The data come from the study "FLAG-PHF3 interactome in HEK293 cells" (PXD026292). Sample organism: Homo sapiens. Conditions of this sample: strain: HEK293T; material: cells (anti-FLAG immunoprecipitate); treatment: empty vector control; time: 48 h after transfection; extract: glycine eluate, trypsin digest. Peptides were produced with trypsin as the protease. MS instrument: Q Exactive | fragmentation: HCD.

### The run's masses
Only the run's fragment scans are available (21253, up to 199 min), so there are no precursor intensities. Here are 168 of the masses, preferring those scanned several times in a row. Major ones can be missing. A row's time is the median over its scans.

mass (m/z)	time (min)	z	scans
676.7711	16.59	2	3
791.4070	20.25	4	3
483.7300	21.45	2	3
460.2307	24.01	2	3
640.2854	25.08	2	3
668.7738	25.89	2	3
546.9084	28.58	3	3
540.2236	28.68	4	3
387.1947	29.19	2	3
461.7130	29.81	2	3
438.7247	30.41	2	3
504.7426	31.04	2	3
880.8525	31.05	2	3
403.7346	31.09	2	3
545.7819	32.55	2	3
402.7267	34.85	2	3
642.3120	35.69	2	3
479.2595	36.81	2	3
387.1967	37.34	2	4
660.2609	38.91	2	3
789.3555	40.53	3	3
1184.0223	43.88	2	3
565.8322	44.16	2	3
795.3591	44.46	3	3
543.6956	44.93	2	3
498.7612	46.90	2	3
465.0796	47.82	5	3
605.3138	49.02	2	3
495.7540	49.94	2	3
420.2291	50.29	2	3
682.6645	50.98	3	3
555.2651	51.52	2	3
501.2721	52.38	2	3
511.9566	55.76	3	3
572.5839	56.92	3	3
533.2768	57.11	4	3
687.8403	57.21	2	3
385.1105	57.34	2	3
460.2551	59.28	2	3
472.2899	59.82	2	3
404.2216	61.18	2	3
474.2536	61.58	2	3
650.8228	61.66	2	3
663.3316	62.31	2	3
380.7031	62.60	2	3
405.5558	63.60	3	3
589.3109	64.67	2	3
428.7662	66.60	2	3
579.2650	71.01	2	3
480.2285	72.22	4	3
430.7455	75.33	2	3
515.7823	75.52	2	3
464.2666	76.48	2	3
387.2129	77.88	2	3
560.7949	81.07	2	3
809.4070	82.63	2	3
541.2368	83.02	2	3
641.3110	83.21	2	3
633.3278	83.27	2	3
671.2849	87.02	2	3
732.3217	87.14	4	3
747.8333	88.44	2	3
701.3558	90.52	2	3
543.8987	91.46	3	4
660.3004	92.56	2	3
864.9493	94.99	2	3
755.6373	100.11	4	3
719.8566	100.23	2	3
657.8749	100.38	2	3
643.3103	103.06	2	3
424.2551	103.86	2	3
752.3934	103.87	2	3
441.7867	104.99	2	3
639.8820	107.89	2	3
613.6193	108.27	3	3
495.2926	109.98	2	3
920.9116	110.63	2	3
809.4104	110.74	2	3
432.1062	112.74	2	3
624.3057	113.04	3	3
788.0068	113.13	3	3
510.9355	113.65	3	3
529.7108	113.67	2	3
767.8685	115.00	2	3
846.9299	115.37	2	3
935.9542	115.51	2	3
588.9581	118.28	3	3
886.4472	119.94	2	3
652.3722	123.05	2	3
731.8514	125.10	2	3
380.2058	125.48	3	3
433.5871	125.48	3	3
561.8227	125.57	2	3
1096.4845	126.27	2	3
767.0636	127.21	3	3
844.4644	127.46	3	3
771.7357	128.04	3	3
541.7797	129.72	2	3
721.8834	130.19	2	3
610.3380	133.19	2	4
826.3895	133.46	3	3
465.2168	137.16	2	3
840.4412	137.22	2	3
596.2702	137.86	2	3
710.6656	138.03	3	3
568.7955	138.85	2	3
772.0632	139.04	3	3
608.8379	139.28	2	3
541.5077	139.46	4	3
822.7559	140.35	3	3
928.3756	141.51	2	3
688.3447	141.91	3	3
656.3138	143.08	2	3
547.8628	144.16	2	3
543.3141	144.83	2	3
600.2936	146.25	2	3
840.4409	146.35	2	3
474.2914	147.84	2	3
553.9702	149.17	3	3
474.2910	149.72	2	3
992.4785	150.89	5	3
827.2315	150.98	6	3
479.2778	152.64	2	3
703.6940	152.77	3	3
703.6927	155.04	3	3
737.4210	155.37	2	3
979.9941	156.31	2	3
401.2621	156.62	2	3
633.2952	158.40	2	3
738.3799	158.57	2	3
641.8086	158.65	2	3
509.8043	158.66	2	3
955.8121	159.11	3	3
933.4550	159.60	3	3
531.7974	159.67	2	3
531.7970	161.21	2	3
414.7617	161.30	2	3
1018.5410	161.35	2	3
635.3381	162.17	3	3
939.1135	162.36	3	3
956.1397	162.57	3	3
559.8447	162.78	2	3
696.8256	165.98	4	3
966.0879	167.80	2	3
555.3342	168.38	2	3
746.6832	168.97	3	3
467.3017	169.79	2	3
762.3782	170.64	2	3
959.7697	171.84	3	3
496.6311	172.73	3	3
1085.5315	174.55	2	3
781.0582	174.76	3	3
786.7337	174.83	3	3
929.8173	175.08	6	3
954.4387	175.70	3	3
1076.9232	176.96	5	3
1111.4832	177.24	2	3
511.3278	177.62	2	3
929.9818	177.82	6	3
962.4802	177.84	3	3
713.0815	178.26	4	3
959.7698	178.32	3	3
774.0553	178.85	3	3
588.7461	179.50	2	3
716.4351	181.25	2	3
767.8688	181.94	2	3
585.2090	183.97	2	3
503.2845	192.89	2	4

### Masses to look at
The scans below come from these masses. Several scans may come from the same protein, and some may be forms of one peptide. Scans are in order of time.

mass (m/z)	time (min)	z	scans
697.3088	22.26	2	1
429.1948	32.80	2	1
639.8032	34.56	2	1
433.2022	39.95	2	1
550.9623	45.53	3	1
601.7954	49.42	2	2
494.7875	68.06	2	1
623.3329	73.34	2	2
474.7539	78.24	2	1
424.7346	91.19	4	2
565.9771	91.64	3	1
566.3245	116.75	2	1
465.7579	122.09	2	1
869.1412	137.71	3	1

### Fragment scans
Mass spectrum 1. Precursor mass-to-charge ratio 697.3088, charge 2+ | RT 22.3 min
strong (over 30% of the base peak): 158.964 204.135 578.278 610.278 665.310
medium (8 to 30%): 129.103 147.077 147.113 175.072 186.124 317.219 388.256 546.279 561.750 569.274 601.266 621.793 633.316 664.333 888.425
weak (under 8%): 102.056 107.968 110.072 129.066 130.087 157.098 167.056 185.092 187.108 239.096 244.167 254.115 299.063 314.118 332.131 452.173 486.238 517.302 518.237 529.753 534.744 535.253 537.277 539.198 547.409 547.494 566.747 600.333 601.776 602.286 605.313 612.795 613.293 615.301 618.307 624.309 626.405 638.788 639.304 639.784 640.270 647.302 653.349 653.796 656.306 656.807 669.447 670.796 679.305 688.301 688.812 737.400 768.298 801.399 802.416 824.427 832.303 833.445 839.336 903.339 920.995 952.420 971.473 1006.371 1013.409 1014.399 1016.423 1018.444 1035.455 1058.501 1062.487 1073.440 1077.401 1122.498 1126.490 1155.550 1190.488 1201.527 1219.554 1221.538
Best candidate: SSPSM[Oxidation]SHM[Oxidation]EALGK [almost certain]
Source protein: Calmodulin-regulated spectrin-associated protein 3 (CAMSAP3, Q9P1Y5)
Peak assignments:
ion	m/z
y_1	147.113
y_2	204.135
y_3	317.219
y_4	388.256
y_5	517.302
y_6	664.333
y_7	801.399
y_8	888.425
y_9	1035.455
y_9++	518.237
y_10	1122.498
y_10++	561.750
y_11	1219.554
y_11++	610.278
y_12++	653.796
b_2	175.072
b_9	1006.371
b_10	1077.401
b_10++	539.198
b_11	1190.488
y_1-H2O	129.103
y_1-NH3	130.087
y_2-H2O	186.124
y_2-NH3	187.108
y_6-CH4SO	600.333
y_6-NH3	647.302
y_7-CH4SO	737.400
y_8-CH4SO	824.427
y_9-NH3	1018.444
y_9-CH4SO++	486.238
y_10-CH4SO	1058.501
y_10-CH4SO++	529.753
y_11-CH4SO	1155.550
y_11-H2O	1201.527
y_11-CH4SO++	578.278
y_11-H2O++	601.266
y_12-CH4SO++	621.793
b_3-H2O	254.115
b_10-CH4SO	1013.409
b_11-CH4SO	1126.490
a_2	147.077
precursor-CH4SO++	665.310
precursor-H2O++	688.301
internal PSM[Oxidation]-H2O	314.118
internal PSM[Oxidation]	332.131
immonium E	102.056
immonium H	110.072

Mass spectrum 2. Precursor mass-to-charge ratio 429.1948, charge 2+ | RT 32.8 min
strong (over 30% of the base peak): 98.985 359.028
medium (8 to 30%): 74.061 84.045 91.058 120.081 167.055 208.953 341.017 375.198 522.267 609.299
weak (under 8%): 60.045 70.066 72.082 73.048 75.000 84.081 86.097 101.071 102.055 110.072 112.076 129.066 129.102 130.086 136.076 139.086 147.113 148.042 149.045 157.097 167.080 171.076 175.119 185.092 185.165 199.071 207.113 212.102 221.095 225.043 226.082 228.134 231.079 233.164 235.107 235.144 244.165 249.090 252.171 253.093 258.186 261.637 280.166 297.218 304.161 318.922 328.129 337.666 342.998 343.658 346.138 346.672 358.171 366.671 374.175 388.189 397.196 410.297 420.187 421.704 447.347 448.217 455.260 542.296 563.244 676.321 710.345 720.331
Best candidate: M[Oxidation]TSFAER [almost certain]
Source protein: Calmodulin-regulated spectrin-associated protein 3 (CAMSAP3, Q9P1Y5) (or a close relative)
Peak assignments:
ion	m/z
y_1	175.119
y_2	304.161
y_3	375.198
y_4	522.267
y_4++	261.637
y_5	609.299
y_6	710.345
b_2	249.090
y_3-NH3	358.171
y_6-H2O++	346.672
b_2-CH4SO	185.092
b_2-H2O	231.079
a_2	221.095
precursor-CH4SO++	397.196
precursor-H2O++	420.187
immonium S	60.045
immonium T	74.061
immonium E-H2O	84.045
immonium E	102.055
immonium F	120.081

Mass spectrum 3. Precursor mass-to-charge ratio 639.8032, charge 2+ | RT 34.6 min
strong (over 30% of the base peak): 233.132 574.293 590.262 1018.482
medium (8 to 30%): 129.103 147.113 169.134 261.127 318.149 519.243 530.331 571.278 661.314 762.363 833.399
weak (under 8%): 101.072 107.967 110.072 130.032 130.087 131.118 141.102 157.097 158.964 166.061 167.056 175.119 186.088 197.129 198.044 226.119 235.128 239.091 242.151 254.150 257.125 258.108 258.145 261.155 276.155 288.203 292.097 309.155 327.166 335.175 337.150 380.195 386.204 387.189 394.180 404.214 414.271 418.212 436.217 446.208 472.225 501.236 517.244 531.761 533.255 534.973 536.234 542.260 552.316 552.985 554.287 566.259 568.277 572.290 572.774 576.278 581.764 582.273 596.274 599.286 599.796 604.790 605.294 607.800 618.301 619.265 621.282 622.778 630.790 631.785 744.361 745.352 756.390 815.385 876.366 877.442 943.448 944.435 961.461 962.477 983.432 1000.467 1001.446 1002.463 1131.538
Best candidate: M[Oxidation]IGQATAADQEK [almost certain]
Source protein: Protein AF1q (MLLT11, Q13015)
Peak assignments:
ion	m/z
y_1	147.113
y_2	276.155
y_3	404.214
y_4	519.243
y_6	661.314
y_7	762.363
y_8	833.399
y_9	961.461
y_10	1018.482
b_2	261.127
b_3	318.149
b_4	446.208
b_5	517.244
y_1-H2O	129.103
y_1-NH3	130.087
y_2-H2O	258.145
y_3-H2O	386.204
y_3-NH3	387.189
y_4-H2O	501.236
y_8-H2O	815.385
y_9-H2O	943.448
y_9-NH3	944.435
y_9-H2O++	472.225
y_10-H2O	1000.467
y_10-NH3	1001.446
b_2-CH4SO	197.129
b_3-CH4SO	254.150
a_2	233.132
a_4	418.212
internal GQ	186.088
internal GQA	257.125
internal QE	258.108
immonium Q	101.072

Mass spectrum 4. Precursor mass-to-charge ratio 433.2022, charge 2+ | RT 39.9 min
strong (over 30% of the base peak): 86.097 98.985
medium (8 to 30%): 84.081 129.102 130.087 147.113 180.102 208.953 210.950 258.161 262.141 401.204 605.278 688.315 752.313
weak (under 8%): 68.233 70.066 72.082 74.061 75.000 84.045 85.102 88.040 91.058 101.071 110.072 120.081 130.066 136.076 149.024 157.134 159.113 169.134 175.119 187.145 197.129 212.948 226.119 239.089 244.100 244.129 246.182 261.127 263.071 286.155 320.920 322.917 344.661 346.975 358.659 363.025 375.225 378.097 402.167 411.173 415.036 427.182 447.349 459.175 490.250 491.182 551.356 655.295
Best candidate: LM[Oxidation]DDLDK [almost certain]
Source protein: Calmodulin-regulated spectrin-associated protein 3 (CAMSAP3, Q9P1Y5)
Peak assignments:
ion	m/z
y_1	147.113
y_2	262.141
y_3	375.225
y_4	490.250
y_5	605.278
y_6	752.313
b_2	261.127
b_4	491.182
y_1-H2O	129.102
y_1-NH3	130.087
y_2-H2O	244.129
y_6-CH4SO	688.315
b_2-CH4SO	197.129
b_4-CH4SO	427.182
b_6-CH4SO	655.295
precursor-CH4SO++	401.204
internal M[Oxidation]D	263.071
internal M[Oxidation]DD	378.097
internal DDLD	459.175
immonium K-NH3	84.081
immonium L/I	86.097
immonium D	88.040

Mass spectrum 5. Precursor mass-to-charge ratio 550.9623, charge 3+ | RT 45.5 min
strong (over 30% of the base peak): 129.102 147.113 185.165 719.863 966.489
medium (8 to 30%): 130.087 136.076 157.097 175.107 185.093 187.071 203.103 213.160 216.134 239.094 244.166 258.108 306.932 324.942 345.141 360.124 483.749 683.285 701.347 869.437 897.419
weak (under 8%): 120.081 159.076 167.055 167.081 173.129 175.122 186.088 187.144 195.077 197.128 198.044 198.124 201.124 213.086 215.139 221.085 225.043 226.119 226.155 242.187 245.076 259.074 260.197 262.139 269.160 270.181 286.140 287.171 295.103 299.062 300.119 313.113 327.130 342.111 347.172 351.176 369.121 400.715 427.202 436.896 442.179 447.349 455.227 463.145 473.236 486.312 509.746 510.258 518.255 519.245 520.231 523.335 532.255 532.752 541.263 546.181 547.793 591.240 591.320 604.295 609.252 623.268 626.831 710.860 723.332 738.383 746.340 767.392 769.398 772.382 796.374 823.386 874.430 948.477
Best candidate: LVGEASKPPAPSEGSPK [almost certain]
Source protein: Calmodulin-regulated spectrin-associated protein 3 (CAMSAP3, Q9P1Y5)
Peak assignments:
ion	m/z
y_1	147.113
y_2	244.166
y_6	604.295
y_7	701.347
y_7++	351.176
y_8	772.382
y_9	869.437
y_10	966.489
y_10++	483.749
y_11++	547.793
y_13++	626.831
y_15++	719.863
y_16++	769.398
b_2	213.160
b_3	270.181
y_1-H2O	129.102
y_1-NH3	130.087
y_2-H2O	226.155
y_3-H2O++	157.097
y_10-H2O	948.477
y_15-H2O++	710.860
a_2	185.165
a_3	242.187
internal AS	159.076
internal PS-H2O	167.081
internal PS	185.093
internal GE	187.071
internal SK-H2O	198.124
internal SK	216.134
internal GEA	258.108
internal ASK-H2O	269.160
internal VGE	286.140
internal ASK	287.171
internal GEAS	345.141

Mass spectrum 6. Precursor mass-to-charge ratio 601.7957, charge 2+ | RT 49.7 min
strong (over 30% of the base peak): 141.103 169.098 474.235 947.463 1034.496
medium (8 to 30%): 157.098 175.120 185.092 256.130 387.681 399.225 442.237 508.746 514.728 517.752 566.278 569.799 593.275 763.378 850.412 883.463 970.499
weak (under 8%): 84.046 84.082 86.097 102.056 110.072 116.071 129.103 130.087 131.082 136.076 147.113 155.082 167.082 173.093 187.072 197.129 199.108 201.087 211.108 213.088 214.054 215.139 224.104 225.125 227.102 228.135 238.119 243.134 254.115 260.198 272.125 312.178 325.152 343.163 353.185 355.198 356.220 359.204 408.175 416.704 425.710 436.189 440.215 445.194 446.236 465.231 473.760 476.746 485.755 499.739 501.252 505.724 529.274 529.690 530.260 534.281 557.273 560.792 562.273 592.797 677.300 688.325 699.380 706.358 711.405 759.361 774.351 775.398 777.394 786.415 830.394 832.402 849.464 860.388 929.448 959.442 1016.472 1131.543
Best candidate: APSPSGLM[Oxidation]SPSR [almost certain]
Source protein: Calmodulin-regulated spectrin-associated protein 3 (CAMSAP3, Q9P1Y5)
Peak assignments:
ion	m/z
y_1	175.120
y_3	359.204
y_4	446.236
y_5	593.275
y_6	706.358
y_7	763.378
y_8	850.412
y_8++	425.710
y_9	947.463
y_9++	474.235
y_10	1034.496
y_10++	517.752
y_11	1131.543
y_11++	566.278
b_2	169.098
b_3	256.130
b_4	353.185
b_5	440.215
y_5-CH4SO	529.274
y_7-CH4SO	699.380
y_8-CH4SO	786.415
y_8-H2O	832.402
y_8-H2O++	416.704
y_9-CH4SO	883.463
y_9-H2O	929.448
y_9-CH4SO++	442.237
y_9-H2O++	465.231
y_10-CH4SO	970.499
y_10-CH4SO++	485.755
y_10-H2O++	508.746
y_11-CH4SO++	534.281
y_11-H2O++	557.273
b_3-H2O	238.119
a_2	141.103
a_3	228.135
precursor-CH4SO++	569.799
precursor-H2O++	592.797
internal PS-CO	157.098
internal PS-H2O	167.082
internal PS	185.092
internal SPS-H2O	254.115
internal SPS	272.125
internal PSGL	355.198
immonium L/I	86.097

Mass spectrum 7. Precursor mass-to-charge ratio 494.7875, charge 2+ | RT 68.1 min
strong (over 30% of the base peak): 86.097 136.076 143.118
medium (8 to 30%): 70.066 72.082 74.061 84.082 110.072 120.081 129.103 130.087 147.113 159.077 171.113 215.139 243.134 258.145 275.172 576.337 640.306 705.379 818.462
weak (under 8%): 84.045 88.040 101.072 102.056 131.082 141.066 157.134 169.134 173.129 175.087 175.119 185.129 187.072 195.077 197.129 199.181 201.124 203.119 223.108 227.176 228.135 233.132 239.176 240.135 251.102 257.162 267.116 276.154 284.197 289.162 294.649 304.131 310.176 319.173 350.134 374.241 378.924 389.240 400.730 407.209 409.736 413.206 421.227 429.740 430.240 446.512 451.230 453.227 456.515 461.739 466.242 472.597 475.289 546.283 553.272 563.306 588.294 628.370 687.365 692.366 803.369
Best candidate: GLLETTVQK [almost certain]
Source protein: U4/U6.U5 tri-snRNP-associated protein 1 (SART1, O43290)
Peak assignments:
ion	m/z
y_1	147.113
y_2	275.172
y_3	374.241
y_4	475.289
y_5	576.337
y_6	705.379
y_7	818.462
y_7++	409.736
b_2	171.113
b_3	284.197
y_1-H2O	129.103
y_1-NH3	130.087
y_2-H2O	257.162
y_2-NH3	258.145
y_6-H2O	687.365
y_7-H2O++	400.730
a_2	143.118
internal TV-CO	173.129
internal LL-CO	199.181
internal TV	201.124
internal LE-CO	215.139
internal LL	227.176
internal VQ	228.135
internal LE	243.134
immonium V	72.082
immonium T	74.061
immonium E-H2O	84.045
immonium K-NH3	84.082
immonium L/I	86.097
immonium Q	101.072
immonium E	102.056

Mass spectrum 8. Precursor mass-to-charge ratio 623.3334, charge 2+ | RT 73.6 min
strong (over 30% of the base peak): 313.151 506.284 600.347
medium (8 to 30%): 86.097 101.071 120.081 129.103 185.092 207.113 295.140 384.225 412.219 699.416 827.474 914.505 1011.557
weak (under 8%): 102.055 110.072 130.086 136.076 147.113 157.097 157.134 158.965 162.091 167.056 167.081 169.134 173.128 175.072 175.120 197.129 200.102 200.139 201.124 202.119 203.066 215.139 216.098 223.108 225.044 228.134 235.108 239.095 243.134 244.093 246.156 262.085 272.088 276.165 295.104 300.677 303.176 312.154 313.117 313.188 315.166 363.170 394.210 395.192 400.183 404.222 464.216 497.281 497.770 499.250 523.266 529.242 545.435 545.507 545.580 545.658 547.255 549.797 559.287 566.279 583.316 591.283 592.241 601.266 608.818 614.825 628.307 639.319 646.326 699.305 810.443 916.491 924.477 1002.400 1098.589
Best candidate: FSPSQVPVQTR [almost certain]
Source protein: Calmodulin-regulated spectrin-associated protein 3 (CAMSAP3, Q9P1Y5)
Peak assignments:
ion	m/z
y_1	175.120
y_2	276.165
y_3	404.222
y_5	600.347
y_5++	300.677
y_6	699.416
y_7	827.474
y_8	914.505
y_9	1011.557
y_9++	506.284
y_10	1098.589
y_10++	549.797
b_2	235.108
b_5	547.255
b_6	646.326
y_5-NH3	583.316
y_7-NH3	810.443
y_9-H2O++	497.281
y_9-NH3++	497.770
b_5-H2O	529.242
b_6-H2O	628.307
a_2	207.113
precursor-NH3++	614.825
internal SP-CO	157.097
internal SP-H2O	167.081
internal VP-CO	169.134
internal SP	185.092
internal VP	197.129
internal QV-CO	200.139
internal SQ	216.098
internal QV	228.134
internal PSQ-H2O	295.140
internal PSQ	313.151
internal SQV	315.166
internal SPSQ	400.183
internal PSQV	412.219
immonium Q	101.071
immonium F	120.081

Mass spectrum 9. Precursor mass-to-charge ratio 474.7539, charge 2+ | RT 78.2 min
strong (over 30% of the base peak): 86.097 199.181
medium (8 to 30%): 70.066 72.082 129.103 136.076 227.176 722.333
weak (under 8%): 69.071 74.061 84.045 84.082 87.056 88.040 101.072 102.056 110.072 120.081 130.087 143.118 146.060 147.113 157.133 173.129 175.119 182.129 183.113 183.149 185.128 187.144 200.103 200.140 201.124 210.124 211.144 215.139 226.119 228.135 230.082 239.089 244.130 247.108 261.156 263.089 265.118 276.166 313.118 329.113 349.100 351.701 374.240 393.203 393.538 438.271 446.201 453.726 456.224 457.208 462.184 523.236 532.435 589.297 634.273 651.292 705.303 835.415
Best candidate: IIAQC[Methylthio]LNK [almost certain]
Source protein: NADH dehydrogenase [ubiquinone] iron-sulfur protein 2, mitochondrial (NDUFS2, O75306)
Peak assignments:
ion	m/z
y_1	147.113
y_2	261.156
y_3	374.240
y_4	523.236
y_5	651.292
y_6	722.333
y_7	835.415
b_2	227.176
y_1-H2O	129.103
y_1-NH3	130.087
y_2-NH3	244.130
y_5-NH3	634.273
y_6-NH3	705.303
a_2	199.181
internal IA-CO	157.133
internal IA	185.128
internal AQ	200.103
internal LN-CO	200.140
internal LN	228.135
internal C[Methylthio]L	263.089
internal AQC[Methylthio]	349.100
internal IAQC[Methylthio]	462.184
immonium Q-NH3	84.045
immonium K-NH3	84.082
immonium L/I	86.097
immonium N	87.056
immonium Q	101.072

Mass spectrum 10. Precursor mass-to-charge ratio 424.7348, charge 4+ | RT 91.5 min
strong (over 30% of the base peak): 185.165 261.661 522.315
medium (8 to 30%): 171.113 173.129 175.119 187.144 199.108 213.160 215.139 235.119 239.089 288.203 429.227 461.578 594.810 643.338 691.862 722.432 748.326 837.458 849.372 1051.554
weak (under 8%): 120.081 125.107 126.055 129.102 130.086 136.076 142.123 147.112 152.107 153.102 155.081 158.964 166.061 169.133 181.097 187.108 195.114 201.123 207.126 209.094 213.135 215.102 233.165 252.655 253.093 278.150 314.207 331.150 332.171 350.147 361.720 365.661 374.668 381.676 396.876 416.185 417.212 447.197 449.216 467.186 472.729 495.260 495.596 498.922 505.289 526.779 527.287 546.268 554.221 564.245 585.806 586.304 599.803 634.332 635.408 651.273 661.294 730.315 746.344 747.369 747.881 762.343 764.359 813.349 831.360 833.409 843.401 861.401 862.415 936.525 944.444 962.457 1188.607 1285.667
Best candidate: VLTPPHDVDSLPHLR [almost certain]
Source protein: Calmodulin-regulated spectrin-associated protein 3 (CAMSAP3, Q9P1Y5)
Peak assignments:
ion	m/z
y_1	175.119
y_2	288.203
y_3++	213.135
y_4	522.315
y_4++	261.661
y_6	722.432
y_6++	361.720
y_7	837.458
y_8	936.525
y_9	1051.554
y_10	1188.607
y_10++	594.810
y_10+++	396.876
y_11	1285.667
y_11++	643.338
y_11+++	429.227
y_12++	691.862
y_12+++	461.578
y_13+++	495.260
b_2	213.160
b_3	314.207
y_4-NH3	505.289
y_10-H2O++	585.806
y_11-H2O++	634.332
a_2	185.165
internal TP-CO	171.113
internal SL-CO	173.129
internal TP-H2O	181.097
internal DV-CO	187.108
internal LT-CO	187.144
internal PP	195.114
internal TP	199.108
internal SL	201.123
internal PH-CO	207.126
internal DV	215.102
internal LT	215.139
internal PH	235.119
internal HD	253.093
internal PPH	332.171
internal PHD	350.147
internal PPHD	447.197
internal PHDV	449.216
internal HDVD	467.186
internal PPHDV	546.268
internal PHDVD	564.245
internal PHDVDS	651.273
internal PPHDVD	661.294
y_13+++ 13C	495.596
y_10-H2O++ 13C	586.304

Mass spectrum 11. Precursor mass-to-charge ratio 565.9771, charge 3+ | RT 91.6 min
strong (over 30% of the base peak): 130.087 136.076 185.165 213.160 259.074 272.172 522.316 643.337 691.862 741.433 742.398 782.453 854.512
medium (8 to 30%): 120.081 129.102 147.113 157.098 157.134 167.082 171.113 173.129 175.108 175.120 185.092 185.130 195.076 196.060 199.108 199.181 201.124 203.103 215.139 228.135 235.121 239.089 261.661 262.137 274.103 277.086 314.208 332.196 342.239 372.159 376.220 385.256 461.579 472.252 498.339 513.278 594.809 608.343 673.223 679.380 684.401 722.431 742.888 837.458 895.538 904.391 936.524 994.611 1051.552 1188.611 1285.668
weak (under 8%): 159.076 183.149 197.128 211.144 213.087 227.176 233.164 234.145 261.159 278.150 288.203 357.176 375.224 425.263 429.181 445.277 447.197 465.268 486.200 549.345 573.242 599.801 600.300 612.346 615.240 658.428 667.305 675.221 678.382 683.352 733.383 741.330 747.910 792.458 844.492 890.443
The same neutral mass as scan 10, at another charge and at about the same time. Recurring here: scan 10's y_8, y_9, y_10, y_10++, y_11, y_11++, y_12++ and y_12+++.
Best candidate: VLTPPHDVDSLPHLR [almost certain]
Source protein: Calmodulin-regulated spectrin-associated protein 3 (CAMSAP3, Q9P1Y5)
Peak assignments:
ion	m/z
y_1	175.120
y_2	288.203
y_3	425.263
y_4	522.316
y_4++	261.661
y_6	722.431
y_7	837.458
y_8	936.524
y_9	1051.552
y_10	1188.611
y_10++	594.809
y_11	1285.668
y_11++	643.337
y_12++	691.862
y_12+++	461.579
b_2	213.160
b_3	314.208
y_12-NH3++	683.352
y_13-H2O++	733.383
a_2	185.165
internal PPHD	447.197

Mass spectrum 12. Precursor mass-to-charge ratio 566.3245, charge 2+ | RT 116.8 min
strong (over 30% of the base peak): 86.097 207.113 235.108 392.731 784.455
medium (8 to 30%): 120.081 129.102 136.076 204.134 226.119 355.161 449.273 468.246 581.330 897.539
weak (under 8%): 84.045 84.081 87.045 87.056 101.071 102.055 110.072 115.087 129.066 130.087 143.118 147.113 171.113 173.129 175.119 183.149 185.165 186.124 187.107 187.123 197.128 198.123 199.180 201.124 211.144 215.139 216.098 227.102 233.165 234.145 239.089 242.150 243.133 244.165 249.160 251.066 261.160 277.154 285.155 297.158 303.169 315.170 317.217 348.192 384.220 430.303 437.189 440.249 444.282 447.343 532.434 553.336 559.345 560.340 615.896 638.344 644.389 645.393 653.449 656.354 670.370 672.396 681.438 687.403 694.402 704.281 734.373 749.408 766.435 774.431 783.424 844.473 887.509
Best candidate: AYLPQELLGK [almost certain]
Source protein: Small ribosomal subunit protein mS29 (DAP3, P51398)
Peak assignments:
ion	m/z
y_1	147.113
y_2	204.134
y_3	317.217
y_4	430.303
y_5	559.345
y_6	687.403
y_7	784.455
y_7++	392.731
y_8	897.539
y_8++	449.273
b_2	235.108
b_3	348.192
y_1-H2O	129.102
y_1-NH3	130.087
y_2-H2O	186.124
y_2-NH3	187.107
y_6-NH3	670.370
y_7-NH3++	384.220
a_2	207.113
internal LG-CO	143.118
internal LG	171.113
internal LP-CO	183.149
internal PQ-CO	198.123
internal LP	211.144
internal EL-CO	215.139
internal PQ	226.119
internal EL	243.133
internal YL-CO	249.160
internal YL	277.154
internal PQE	355.161
internal LPQE	468.246
internal PQELL	581.330
immonium E-H2O	84.045
immonium K-NH3	84.081
immonium L/I	86.097
immonium Q	101.071
immonium E	102.055
immonium Y	136.076

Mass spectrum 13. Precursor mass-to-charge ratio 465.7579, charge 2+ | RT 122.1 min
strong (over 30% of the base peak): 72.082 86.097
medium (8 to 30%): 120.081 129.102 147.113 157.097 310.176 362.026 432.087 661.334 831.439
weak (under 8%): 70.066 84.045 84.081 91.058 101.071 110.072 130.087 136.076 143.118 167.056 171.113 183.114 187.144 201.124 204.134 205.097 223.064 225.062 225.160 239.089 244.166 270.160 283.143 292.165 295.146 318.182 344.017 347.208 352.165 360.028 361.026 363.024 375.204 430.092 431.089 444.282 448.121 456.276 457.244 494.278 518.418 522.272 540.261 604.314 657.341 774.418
Best candidate: VGLGFFYK [almost certain]
Source protein: Calmodulin-regulated spectrin-associated protein 3 (CAMSAP3, Q9P1Y5)
Peak assignments:
ion	m/z
y_1	147.113
y_2	310.176
y_3	457.244
y_4	604.314
y_5	661.334
y_6	774.418
y_7	831.439
b_2	157.097
y_1-NH3	130.087
y_2-H2O	292.165
a_2	129.102
internal GL-CO	143.118
internal GL	171.113
internal GF	205.097
internal FF	295.146
internal LGF	318.182
internal GFF	352.165
internal GLGF	375.204
immonium V	72.082
immonium K-NH3	84.081
immonium L/I	86.097
immonium F	120.081
immonium Y	136.076

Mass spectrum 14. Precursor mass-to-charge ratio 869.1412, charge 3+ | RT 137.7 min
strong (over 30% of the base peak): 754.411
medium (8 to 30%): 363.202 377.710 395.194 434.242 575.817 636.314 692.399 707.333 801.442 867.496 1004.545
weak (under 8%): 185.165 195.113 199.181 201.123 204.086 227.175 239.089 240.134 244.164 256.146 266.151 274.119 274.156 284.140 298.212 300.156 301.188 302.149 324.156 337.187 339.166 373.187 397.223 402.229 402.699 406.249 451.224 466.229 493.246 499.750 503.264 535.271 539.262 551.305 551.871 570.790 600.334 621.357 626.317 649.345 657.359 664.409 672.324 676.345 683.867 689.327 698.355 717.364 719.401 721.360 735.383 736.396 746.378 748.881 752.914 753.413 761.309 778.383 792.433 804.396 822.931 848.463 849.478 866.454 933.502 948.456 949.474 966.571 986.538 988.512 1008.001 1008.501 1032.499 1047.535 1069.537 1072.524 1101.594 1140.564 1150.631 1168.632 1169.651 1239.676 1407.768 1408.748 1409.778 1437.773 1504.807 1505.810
Best candidate: LLAPPEAPGSAPPPAAW[Oxidation]VIPGPTTGPK [highly likely]
Source protein: Calmodulin-regulated spectrin-associated protein 3 (CAMSAP3, Q9P1Y5)
Peak assignments:
ion	m/z
y_2	244.164
y_3	301.188
y_4	402.229
y_6	600.334
y_7	657.359
y_8	754.411
y_8++	377.710
y_9	867.496
y_9++	434.242
y_10	966.571
y_11	1168.632
y_12	1239.676
y_14	1407.768
y_15	1504.807
y_15++	752.914
y_16++	801.442
b_2	227.175
b_3	298.212
b_6	621.357
b_7	692.399
b_10	933.502
b_11	1004.545
b_12	1101.594
b_16	1437.773
y_8-H2O	736.396
y_9-H2O	849.478
y_11-H2O	1150.631
y_11-H2O++	575.817
y_16-H2O++	792.433
b_11-H2O	986.538
a_2	199.181
a_16	1409.778
internal PP	195.113
internal PAA	240.134
internal APP	266.151
internal AW[Oxidation]	274.119
internal W[Oxidation]V-CO	274.156
internal PTT	300.156
internal W[Oxidation]V	302.149
internal PPE	324.156
internal PPAA	337.187
internal APPP	363.202
internal AW[Oxidation]V	373.187
internal APPE	395.194
internal PPAAW[Oxidation]	539.262
internal PPPAAW[Oxidation]	636.314
y_15++ 13C	753.413
y_15 13C	1505.810

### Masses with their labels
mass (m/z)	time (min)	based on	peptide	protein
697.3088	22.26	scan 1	SSPSM[Oxidation]SHM[Oxidation]EALGK	CAMSAP3
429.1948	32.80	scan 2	M[Oxidation]TSFAER	CAMSAP3 (or a close relative)
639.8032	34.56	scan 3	M[Oxidation]IGQATAADQEK	MLLT11
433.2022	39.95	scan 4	LM[Oxidation]DDLDK	CAMSAP3
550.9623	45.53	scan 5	LVGEASKPPAPSEGSPK	CAMSAP3
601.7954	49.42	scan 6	APSPSGLM[Oxidation]SPSR	CAMSAP3
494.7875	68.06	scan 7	GLLETTVQK	SART1
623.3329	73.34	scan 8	FSPSQVPVQTR	CAMSAP3
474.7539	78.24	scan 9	IIAQC[Methylthio]LNK	NDUFS2
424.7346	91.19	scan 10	VLTPPHDVDSLPHLR	CAMSAP3
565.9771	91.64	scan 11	VLTPPHDVDSLPHLR	CAMSAP3
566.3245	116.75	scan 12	AYLPQELLGK	DAP3
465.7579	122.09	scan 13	VGLGFFYK	CAMSAP3
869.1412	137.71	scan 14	LLAPPEAPGSAPPPAAW[Oxidation]VIPGPTTGPK	CAMSAP3

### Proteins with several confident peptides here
- Scans 1, 2, 4, 5, 6, 8, 10, 11, 13 and 14: 9 peptides of Calmodulin-regulated spectrin-associated protein 3 (CAMSAP3, Q9P1Y5). These scans cover residues 379-391, 533-549, 564-570, 727-753, 797-811, 813-823, 883-890, 990-996 and 1072-1083 of its 1249 residues. 1 of the peptides could also come from a close relative.